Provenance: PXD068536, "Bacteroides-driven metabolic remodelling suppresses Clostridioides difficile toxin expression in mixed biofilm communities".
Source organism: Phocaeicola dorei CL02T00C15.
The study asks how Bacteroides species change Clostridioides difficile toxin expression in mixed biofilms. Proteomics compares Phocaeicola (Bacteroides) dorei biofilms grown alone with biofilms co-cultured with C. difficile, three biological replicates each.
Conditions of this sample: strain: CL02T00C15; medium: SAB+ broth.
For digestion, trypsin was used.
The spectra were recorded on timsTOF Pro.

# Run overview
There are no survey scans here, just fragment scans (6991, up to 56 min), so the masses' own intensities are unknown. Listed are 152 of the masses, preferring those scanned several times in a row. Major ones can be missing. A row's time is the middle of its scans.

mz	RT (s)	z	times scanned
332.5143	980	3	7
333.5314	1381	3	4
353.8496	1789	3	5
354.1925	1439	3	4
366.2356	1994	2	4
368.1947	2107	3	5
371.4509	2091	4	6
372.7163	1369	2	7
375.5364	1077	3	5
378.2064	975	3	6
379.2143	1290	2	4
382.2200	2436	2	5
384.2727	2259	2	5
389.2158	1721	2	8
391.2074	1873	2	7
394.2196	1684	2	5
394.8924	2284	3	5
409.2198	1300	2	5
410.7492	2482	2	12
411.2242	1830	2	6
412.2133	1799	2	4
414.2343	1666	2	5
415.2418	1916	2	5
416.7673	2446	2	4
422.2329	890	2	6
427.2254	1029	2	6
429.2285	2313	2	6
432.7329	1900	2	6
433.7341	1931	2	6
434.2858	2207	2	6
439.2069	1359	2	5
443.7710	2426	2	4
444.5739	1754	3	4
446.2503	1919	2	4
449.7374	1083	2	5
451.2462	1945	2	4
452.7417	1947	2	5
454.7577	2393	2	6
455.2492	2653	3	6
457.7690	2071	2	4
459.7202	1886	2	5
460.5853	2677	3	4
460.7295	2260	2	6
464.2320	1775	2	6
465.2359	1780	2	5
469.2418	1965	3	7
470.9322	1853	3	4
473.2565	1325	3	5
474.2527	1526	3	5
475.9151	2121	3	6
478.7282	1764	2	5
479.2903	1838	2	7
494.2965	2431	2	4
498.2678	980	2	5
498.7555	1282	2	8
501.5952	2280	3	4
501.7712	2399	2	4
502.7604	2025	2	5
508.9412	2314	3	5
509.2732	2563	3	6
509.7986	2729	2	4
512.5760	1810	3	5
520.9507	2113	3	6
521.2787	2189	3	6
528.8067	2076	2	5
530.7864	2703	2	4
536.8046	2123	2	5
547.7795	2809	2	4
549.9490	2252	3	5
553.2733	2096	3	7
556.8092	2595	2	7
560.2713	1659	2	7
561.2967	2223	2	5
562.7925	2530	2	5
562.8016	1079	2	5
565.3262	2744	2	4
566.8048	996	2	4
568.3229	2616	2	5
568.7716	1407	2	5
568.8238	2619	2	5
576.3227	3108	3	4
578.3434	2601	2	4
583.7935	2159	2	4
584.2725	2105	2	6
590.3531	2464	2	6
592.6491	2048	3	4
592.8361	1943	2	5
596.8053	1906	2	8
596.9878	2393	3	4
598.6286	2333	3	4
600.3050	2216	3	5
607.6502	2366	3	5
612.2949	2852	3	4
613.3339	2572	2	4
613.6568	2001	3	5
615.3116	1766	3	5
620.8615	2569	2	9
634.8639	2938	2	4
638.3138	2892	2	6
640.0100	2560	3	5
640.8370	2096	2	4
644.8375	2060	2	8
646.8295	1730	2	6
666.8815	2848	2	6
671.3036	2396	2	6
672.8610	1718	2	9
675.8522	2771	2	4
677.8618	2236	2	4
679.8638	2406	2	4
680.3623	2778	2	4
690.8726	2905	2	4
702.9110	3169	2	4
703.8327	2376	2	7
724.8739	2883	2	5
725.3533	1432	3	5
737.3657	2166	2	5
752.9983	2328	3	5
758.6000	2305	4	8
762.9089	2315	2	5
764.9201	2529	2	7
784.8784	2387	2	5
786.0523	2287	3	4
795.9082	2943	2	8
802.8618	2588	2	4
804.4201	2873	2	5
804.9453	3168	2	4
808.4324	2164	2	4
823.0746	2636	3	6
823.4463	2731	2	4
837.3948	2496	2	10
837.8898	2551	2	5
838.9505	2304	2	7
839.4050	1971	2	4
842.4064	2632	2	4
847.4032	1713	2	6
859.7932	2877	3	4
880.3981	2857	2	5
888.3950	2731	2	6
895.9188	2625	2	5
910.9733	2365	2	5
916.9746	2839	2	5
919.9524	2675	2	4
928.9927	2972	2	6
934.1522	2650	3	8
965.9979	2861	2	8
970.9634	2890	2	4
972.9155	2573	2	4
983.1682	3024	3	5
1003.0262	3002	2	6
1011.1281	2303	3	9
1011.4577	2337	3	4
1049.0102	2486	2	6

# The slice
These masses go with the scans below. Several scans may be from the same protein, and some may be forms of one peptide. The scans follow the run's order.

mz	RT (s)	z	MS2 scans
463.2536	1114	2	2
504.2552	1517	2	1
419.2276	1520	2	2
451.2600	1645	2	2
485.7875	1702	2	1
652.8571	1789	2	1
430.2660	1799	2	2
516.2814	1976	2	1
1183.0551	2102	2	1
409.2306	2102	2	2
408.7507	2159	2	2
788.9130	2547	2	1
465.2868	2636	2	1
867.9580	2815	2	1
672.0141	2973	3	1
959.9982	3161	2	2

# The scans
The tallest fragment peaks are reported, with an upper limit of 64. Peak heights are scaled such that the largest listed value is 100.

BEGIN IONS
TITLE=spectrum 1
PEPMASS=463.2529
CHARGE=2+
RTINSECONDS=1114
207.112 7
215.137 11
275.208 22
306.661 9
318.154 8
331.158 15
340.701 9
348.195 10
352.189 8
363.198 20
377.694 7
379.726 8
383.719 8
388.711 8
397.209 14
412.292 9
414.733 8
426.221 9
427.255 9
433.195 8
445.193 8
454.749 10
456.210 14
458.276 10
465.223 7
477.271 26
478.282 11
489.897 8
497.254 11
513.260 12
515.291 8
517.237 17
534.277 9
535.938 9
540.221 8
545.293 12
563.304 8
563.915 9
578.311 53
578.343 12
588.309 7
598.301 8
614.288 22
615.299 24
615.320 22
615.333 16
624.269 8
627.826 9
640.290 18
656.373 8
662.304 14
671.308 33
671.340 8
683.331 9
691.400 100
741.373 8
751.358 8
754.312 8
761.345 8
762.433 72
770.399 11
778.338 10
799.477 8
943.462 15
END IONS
First choice: YAITSDKK, firm, 99%
From: Quinolinate synthase (nadA, A0A0K2HGG7)
Fragment assignments:
y6	691.400
y7	762.433
y5	578.311
y4	477.271
y2	275.208
b3	348.195
p-NH3²⁺	454.749
a2	207.112

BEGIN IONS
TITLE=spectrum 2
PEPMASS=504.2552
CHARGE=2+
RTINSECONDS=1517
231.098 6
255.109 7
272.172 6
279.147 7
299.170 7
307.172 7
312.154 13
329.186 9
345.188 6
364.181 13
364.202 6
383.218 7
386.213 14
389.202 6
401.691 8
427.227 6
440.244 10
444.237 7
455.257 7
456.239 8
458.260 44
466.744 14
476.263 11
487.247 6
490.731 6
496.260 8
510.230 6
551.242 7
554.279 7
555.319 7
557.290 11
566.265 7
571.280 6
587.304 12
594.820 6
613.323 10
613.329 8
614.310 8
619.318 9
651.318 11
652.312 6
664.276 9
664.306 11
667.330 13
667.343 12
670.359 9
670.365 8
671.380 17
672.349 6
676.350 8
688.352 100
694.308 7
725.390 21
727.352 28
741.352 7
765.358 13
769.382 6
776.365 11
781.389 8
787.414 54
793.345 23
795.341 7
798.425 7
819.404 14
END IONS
First choice: GYVTEPVDK, firm, 99%
From: Quinolinate synthase (nadA, A0A0K2HGG7)
Fragment assignments:
y6	688.352
y7	787.414
y4	458.260
y8-H2O²⁺	466.744
internal-PVD	312.154
y5	587.304
y4-H2O	440.244

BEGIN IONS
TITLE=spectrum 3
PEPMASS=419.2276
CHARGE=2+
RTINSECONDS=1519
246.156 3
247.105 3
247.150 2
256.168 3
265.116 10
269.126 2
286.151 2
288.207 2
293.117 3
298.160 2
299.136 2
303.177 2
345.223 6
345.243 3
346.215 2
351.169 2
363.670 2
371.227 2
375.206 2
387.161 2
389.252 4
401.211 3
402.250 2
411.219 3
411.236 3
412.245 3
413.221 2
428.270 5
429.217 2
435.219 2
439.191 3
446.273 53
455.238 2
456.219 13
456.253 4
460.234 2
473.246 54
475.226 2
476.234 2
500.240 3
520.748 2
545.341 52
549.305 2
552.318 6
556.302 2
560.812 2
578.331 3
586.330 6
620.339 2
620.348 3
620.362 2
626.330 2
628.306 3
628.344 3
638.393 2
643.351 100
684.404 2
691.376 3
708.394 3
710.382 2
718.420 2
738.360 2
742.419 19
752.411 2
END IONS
First choice: EYVTVAR, firm, 98%
From: DUF4369 domain-containing protein (CE91St7_25240, A0AA37KJ71)
Fragment assignments:
y4	446.273
y5	545.341
a2	265.116
y3	345.223
y4-H2O	428.270
y6	708.394
b2	293.117
y2	246.156
y6-NH3	691.376
internal-VTVA	371.227
b4-H2O	475.226

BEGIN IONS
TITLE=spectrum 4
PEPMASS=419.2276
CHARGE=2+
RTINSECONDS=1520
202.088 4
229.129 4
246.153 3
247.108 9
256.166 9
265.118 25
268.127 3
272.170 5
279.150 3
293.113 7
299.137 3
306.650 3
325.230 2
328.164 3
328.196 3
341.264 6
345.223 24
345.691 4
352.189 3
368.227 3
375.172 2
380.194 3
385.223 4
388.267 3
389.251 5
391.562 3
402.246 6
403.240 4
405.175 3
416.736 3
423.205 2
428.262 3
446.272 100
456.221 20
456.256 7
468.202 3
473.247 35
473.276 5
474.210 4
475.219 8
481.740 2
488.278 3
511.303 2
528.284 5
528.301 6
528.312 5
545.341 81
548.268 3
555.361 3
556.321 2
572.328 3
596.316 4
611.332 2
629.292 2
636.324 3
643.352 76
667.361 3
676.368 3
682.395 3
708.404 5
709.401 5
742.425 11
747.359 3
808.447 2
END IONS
Same precursor as scan 3 and at about the same time. Shared peaks include scan 3's b2, y2, y3, y4, y5 and y6.
First choice: EYVTVAR, firm, 99%
From: DUF4369 domain-containing protein (CE91St7_25240, A0AA37KJ71)
Fragment assignments:
y4	446.272
y5	545.341
a2	265.118
y3	345.223
b4-H2O	475.219
b2	293.113
y6	708.404
y5-NH3	528.312
y2-NH3	229.129
y3-NH3	328.196
y2	246.153
y4-H2O	428.262

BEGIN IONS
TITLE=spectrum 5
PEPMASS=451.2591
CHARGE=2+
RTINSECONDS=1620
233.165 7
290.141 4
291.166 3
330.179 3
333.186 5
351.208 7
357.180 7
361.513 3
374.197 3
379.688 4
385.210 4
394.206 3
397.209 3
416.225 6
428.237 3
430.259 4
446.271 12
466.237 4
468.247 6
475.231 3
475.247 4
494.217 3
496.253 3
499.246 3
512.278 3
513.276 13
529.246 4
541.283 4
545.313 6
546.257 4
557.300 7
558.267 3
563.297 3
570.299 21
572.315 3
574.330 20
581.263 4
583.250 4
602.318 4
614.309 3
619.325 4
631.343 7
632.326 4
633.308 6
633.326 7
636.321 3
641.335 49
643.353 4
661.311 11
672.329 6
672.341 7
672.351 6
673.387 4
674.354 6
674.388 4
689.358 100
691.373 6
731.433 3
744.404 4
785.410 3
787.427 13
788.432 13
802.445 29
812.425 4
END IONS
First choice: VLDQIASR, firm, 99%
From: 1-(5-phosphoribosyl)-5-[(5-phosphoribosylamino)methylideneamino] imidazole-4-carboxamide isomerase (hisA, A0A5C6KTE9)
Fragment assignments:
y6	689.358
y7	802.445
y5	574.330
y4	446.271
y5-NH3	557.300
y6-NH3	672.329
y3	333.186
y7-NH3	785.410

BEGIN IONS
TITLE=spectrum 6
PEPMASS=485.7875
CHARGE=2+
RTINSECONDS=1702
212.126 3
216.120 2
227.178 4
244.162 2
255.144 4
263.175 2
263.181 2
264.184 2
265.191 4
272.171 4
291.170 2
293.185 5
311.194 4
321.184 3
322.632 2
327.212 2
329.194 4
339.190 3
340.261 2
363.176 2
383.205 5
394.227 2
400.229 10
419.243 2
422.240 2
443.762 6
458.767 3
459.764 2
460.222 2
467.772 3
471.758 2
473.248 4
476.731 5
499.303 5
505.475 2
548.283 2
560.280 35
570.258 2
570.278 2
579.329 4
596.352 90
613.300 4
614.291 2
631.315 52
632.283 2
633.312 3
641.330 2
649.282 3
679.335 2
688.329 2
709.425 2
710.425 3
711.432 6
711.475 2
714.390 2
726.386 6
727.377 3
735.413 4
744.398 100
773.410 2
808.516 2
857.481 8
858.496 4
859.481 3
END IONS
First choice: IILASNSPR, firm, 99%
From: dTTP/UTP pyrophosphatase (maf, A0A5C6LGZ3)
Fragment assignments:
y7	744.398
y6	631.315
y5	560.280
y8	857.481
y7-H2O	726.386
b2	227.178
y4	473.248
y2	272.171
y6-H2O	613.300
y2-NH3	255.144
y7-NH3	727.377
y6-NH3	614.291
b3	340.261

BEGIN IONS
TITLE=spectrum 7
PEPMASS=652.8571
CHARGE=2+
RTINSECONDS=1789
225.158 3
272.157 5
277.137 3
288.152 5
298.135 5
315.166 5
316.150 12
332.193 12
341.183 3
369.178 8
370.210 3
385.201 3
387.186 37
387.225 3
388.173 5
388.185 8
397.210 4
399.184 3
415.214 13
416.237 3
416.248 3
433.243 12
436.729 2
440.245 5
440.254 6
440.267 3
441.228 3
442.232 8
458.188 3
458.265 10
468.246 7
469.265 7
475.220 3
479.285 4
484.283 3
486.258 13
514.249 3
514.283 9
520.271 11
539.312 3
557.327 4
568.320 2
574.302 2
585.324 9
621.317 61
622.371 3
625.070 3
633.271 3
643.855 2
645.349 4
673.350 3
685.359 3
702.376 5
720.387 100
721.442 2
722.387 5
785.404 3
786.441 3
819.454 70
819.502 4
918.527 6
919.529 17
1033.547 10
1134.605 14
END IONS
First choice: AVTDVVVTSTNAK, firm, 99%
From: Quinolinate synthase (nadA, A0A0K2HGG7)
Fragment assignments:
y7	720.387
y8	819.454
y6	621.317
b4	387.186
y11	1134.605
b5	486.258
y3	332.193
y4	433.243
internal-VTD	316.150
y5	520.271
y10	1033.547
b6	585.324
b4-H2O	369.178
b5-H2O	468.246
y9	918.527
y3-NH3	315.166
b3	272.157
internal-VTS	288.152
y7-H2O	702.376
a6	557.327
internal-VVTS	387.225
p-H2O²⁺	643.855

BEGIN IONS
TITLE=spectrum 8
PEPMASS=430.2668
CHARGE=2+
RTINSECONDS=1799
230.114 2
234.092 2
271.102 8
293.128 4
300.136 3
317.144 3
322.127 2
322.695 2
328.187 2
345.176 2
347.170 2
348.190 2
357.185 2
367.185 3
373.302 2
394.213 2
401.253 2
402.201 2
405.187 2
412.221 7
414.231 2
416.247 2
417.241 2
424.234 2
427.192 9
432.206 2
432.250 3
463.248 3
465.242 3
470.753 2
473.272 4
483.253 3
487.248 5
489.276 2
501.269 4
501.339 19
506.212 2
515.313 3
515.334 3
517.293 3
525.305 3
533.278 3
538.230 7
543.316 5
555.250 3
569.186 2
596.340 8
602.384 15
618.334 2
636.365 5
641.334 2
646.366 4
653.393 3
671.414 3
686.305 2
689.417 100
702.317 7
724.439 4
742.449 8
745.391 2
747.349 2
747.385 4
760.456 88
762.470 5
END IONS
First choice: VASTAGLLK, firm, 99%
From: Quinolinate synthase (nadA, A0A0K2HGG7)
Fragment assignments:
y7	689.417
y8	760.456
y5	501.339
y6	602.384
y8-H2O	742.449
b5-H2O	412.221
b6	487.248
y7-H2O	671.414
internal-STAG	317.144
internal-TAG	230.114

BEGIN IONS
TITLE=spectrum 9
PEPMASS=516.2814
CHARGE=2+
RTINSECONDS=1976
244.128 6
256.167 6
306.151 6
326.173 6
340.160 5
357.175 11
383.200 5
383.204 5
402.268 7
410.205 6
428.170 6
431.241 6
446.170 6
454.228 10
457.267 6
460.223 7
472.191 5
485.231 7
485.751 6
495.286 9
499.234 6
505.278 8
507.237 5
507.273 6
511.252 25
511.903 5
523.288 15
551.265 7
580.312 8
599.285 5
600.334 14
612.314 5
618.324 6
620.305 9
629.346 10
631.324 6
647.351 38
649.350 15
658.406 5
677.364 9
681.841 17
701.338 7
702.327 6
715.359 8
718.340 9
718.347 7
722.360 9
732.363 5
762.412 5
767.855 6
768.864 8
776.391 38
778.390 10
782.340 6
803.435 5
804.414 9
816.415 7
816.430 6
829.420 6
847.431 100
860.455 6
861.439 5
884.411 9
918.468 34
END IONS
First choice: LAAEMNALAK, firm, 99%
From: DUF4369 domain-containing protein (CE91St7_25240, A0AA37KJ71)
Fragment assignments:
y8	847.431
y7	776.391
y6	647.351
y9	918.468
b7	701.338
y4	402.268
internal-AEMN	446.170
y8-H2O	829.420
p-H2O²⁺	507.273
b3	256.167

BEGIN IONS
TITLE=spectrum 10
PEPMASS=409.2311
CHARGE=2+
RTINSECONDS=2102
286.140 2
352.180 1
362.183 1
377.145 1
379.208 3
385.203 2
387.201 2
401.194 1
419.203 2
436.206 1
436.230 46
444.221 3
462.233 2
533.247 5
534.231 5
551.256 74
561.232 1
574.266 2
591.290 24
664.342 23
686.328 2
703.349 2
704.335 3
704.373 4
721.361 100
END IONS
First choice: IIFGPDR, good, 90%
From: Quinolinate synthase (nadA, A0A0K2HGG7)
Fragment assignments:
y5	591.290
y6	704.373
y4	444.221
y5-NH3	574.266
y3	387.201

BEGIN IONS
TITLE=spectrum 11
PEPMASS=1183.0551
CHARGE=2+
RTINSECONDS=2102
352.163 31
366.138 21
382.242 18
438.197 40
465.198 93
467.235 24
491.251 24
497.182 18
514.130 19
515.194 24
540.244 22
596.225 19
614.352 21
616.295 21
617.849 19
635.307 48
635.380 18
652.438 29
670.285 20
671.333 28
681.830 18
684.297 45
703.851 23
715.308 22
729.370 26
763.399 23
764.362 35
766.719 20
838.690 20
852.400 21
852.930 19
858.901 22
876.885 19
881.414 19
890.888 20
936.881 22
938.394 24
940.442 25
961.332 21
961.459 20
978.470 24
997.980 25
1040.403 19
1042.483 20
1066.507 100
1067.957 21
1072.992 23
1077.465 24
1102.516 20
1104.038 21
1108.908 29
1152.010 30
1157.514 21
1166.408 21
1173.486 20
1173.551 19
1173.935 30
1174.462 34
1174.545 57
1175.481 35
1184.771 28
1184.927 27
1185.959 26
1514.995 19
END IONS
First choice: no peptide assigned

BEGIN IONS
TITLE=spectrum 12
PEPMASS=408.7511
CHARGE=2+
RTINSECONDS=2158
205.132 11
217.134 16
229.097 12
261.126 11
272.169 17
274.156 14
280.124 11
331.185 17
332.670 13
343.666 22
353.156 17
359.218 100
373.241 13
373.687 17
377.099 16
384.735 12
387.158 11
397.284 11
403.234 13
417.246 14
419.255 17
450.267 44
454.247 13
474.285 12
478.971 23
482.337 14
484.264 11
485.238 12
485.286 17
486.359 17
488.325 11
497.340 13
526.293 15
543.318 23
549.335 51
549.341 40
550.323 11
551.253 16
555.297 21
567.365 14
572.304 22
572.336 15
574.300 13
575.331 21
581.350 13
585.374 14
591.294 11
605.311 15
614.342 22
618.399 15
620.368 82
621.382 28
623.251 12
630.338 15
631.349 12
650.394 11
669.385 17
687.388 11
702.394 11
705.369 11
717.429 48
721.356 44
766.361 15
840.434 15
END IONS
First choice: VPAVVFGK, firm, 98%
From: 1-(5-phosphoribosyl)-5-[(5-phosphoribosylamino)methylideneamino] imidazole-4-carboxamide isomerase (hisA, A0A5C6KTE9)
Fragment assignments:
y7²⁺	359.218
y6	620.368
y7	717.429
y4	450.267
y5	549.341
internal-VVFG	403.234

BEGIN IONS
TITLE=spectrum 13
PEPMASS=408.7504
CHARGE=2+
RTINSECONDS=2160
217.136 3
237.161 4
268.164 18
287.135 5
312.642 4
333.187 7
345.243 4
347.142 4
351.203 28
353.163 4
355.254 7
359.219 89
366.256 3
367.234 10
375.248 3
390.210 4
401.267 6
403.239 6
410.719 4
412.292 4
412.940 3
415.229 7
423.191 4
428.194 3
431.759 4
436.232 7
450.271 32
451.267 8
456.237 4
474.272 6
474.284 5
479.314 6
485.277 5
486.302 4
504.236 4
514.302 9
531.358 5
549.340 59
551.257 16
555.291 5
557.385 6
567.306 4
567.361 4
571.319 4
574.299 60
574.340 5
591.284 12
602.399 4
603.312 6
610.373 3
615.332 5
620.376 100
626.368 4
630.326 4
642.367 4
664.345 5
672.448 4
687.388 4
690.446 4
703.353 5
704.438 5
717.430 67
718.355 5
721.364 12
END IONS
Same precursor as scan 12 and at about the same time. Shared peaks include scan 12's y4, y5, y6, y7 and y7²⁺.
First choice: VPAVVFGK, firm, 99%
From: 1-(5-phosphoribosyl)-5-[(5-phosphoribosylamino)methylideneamino] imidazole-4-carboxamide isomerase (hisA, A0A5C6KTE9)
Fragment assignments:
y6	620.376
y7²⁺	359.219
y7	717.430
y5	549.340
y4	450.271
y3	351.203
b3	268.164
b4	367.234
internal-PAVVF	514.302

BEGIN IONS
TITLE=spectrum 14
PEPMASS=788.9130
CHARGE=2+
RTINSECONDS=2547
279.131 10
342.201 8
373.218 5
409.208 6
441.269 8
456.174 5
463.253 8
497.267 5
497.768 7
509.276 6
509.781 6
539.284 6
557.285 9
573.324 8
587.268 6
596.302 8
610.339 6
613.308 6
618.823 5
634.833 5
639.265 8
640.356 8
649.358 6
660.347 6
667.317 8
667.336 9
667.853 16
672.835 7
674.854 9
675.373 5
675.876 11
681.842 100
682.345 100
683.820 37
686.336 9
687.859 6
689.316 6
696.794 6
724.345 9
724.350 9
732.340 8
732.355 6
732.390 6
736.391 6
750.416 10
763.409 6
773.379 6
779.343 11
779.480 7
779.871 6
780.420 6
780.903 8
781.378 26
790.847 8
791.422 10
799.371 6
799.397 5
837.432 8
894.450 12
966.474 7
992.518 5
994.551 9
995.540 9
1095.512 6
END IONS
First choice: TLPGIEETYPDTLK, good, 90%
From: dTTP/UTP pyrophosphatase (maf, A0A5C6LGZ3)
Fragment assignments:
y12²⁺ iso1	682.345
y12²⁺	681.842
y7	837.432
y5	573.324
y12-H2O²⁺	672.835
y8	966.474
y6	736.391
y9	1095.512

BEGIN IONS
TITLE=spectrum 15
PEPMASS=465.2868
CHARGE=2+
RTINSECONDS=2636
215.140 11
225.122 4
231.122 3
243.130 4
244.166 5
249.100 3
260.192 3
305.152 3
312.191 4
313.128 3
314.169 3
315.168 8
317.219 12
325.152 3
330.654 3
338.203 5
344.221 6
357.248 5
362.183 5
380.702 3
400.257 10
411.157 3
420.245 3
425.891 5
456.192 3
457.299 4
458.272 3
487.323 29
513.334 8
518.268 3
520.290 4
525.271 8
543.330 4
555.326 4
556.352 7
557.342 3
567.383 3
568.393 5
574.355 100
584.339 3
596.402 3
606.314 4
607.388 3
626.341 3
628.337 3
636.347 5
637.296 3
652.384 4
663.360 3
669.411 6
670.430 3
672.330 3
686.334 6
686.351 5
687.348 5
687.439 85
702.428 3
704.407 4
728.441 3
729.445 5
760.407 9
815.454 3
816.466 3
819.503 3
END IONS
First choice: ELLSGLGIK, firm, 98%
From: dTTP/UTP pyrophosphatase (maf, A0A5C6LGZ3)
Fragment assignments:
y6	574.355
y7	687.439
y5	487.323
y3	317.219
a2	215.140
internal-SGLG	315.168
y6-H2O	556.352
y7²⁺	344.221
y5²⁺	244.166
b3-H2O	338.203
b2	243.130
b2-H2O	225.122
y2	260.192

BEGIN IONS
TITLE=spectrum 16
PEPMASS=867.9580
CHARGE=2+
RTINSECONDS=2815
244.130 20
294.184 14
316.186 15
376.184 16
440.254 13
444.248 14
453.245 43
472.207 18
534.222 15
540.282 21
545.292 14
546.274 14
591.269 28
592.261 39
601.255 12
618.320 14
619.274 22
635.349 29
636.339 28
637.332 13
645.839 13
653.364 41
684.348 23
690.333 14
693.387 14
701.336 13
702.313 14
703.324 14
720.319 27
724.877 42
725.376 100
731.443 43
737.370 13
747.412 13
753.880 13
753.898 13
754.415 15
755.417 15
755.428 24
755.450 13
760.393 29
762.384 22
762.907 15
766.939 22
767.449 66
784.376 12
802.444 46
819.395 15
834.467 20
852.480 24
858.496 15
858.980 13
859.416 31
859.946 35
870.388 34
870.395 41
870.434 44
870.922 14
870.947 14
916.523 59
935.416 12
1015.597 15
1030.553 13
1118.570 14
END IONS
First choice: EGYELQVGQPQVIFK, good, 90%
From: Large ribosomal subunit assembly factor BipA (typA, A0A5C6L2U7)
Fragment assignments:
y8	916.523
y6	731.443
b5	592.261
b6	720.319
b7	819.395
y9	1015.597
b6-H2O	702.313
y2	294.184
y12²⁺	693.387

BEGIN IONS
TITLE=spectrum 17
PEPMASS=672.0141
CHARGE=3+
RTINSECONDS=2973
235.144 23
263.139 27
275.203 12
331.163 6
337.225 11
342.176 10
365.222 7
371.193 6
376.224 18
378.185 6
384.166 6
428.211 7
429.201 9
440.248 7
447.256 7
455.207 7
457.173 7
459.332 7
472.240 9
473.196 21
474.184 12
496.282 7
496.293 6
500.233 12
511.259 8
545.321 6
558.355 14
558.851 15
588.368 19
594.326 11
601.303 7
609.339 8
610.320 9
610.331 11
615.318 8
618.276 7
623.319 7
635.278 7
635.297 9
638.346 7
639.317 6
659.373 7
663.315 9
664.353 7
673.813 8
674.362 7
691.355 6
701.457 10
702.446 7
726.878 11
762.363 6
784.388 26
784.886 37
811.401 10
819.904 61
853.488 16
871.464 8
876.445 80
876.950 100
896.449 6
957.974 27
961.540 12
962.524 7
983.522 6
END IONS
First choice: VYLADAEYQEMIEAIKK, firm, 99%
From: HIT domain-containing protein (CE91St7_41220, A0A076INP5)
Fragment assignments:
y15²⁺ iso1	876.950
y15²⁺	876.445
y14²⁺	819.904
y13²⁺ iso1	784.886
y16²⁺	957.974
b2	263.139
y13²⁺	784.388
a2	235.144
y5	588.368
b3	376.224
y8	961.540
y2	275.203
y12²⁺	726.878
y14-NH3²⁺	811.401
y6	701.457
b6-H2O	615.318
b4	447.256
y4	459.332
internal-LADA	371.193
y11²⁺	691.355
b7	762.363

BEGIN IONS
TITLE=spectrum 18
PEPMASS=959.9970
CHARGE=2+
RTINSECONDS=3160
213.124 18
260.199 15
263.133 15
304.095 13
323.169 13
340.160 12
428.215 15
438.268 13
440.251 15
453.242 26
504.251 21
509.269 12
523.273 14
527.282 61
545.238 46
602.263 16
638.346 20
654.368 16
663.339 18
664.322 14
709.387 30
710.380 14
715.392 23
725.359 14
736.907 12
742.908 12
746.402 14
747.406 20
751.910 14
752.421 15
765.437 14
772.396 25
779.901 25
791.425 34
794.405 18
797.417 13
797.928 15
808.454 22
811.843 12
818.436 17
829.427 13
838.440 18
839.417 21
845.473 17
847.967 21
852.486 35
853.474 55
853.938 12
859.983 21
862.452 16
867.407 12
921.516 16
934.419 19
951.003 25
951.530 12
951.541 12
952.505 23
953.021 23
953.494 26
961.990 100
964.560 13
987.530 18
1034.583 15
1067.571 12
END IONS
First choice: DGMLQGPSVELYQQILK, good, 90%
From: 1-(5-phosphoribosyl)-5-[(5-phosphoribosylamino)methylideneamino] imidazole-4-carboxamide isomerase (hisA, A0A5C6KTE9)
Fragment assignments:
b5	545.238
p-H2O²⁺	951.003
y14²⁺	808.454
b6	602.263
y2	260.199
y8	1034.583
y13²⁺	751.910
b3	304.095
y13-H2O²⁺	742.908
b9-H2O	867.407

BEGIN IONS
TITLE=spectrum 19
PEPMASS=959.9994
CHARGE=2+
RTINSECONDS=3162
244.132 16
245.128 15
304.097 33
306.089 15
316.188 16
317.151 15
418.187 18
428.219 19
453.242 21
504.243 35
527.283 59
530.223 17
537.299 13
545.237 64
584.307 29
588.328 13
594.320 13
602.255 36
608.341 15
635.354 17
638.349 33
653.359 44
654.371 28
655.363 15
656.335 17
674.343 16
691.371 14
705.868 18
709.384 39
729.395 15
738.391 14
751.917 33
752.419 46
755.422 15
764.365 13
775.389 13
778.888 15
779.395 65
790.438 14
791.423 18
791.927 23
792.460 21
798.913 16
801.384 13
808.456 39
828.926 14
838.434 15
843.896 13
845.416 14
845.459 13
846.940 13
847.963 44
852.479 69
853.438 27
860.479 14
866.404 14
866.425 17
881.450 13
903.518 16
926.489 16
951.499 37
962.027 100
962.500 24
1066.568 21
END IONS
Same precursor as scan 18 and at about the same time. Shared peaks include scan 18's b3, b5, b6, y13²⁺ and y14²⁺.
First choice: DGMLQGPSVELYQQILK, good, 90%
From: 1-(5-phosphoribosyl)-5-[(5-phosphoribosylamino)methylideneamino] imidazole-4-carboxamide isomerase (hisA, A0A5C6KTE9)
Fragment assignments:
b5	545.237
y13²⁺ iso1	752.419
y14²⁺	808.456
p-NH3²⁺	951.499
b6	602.255
b3	304.097
y13²⁺	751.917
y6	792.460

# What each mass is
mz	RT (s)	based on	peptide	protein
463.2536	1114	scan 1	YAITSDKK	nadA
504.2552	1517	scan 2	GYVTEPVDK	nadA
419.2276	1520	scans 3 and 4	EYVTVAR	DUF4369 domain-containing protein (A0AA37KJ71)
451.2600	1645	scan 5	VLDQIASR	hisA
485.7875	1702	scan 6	IILASNSPR	maf
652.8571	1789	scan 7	AVTDVVVTSTNAK	nadA
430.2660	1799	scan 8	VASTAGLLK	nadA
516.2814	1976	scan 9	LAAEMNALAK	DUF4369 domain-containing protein (A0AA37KJ71)
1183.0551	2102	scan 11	unknown	-
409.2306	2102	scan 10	IIFGPDR	nadA
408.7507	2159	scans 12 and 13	VPAVVFGK	hisA
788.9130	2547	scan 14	TLPGIEETYPDTLK	maf
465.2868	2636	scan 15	ELLSGLGIK	maf
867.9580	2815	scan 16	EGYELQVGQPQVIFK	typA
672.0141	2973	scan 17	VYLADAEYQEMIEAIKK	HIT domain-containing protein (A0A076INP5)
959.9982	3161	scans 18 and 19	DGMLQGPSVELYQQILK	hisA

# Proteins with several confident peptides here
- Scans 1, 2, 7, 8 and 10: 5 peptides of Quinolinate synthase (nadA, A0A0K2HGG7). These scans cover residues 10-18, 137-149, 161-167 and 228-244 of its 330 residues.
- Scans 3, 4 and 9: 2 peptides of DUF4369 domain-containing protein (CE91St7_25240, A0AA37KJ71). These scans cover residues 156-165 and 216-222 of its 232 residues.
- Scans 5, 12, 13, 18 and 19: 3 peptides of 1-(5-phosphoribosyl)-5-[(5-phosphoribosylamino)methylideneamino] imidazole-4-carboxamide isomerase (hisA, A0A5C6KTE9). These scans cover residues 66-73, 173-189 and 216-223 of its 239 residues.
- Scans 6, 14 and 15: 3 peptides of dTTP/UTP pyrophosphatase (maf, A0A5C6LGZ3). These scans cover residues 10-18, 21-29 and 34-47 of its 193 residues.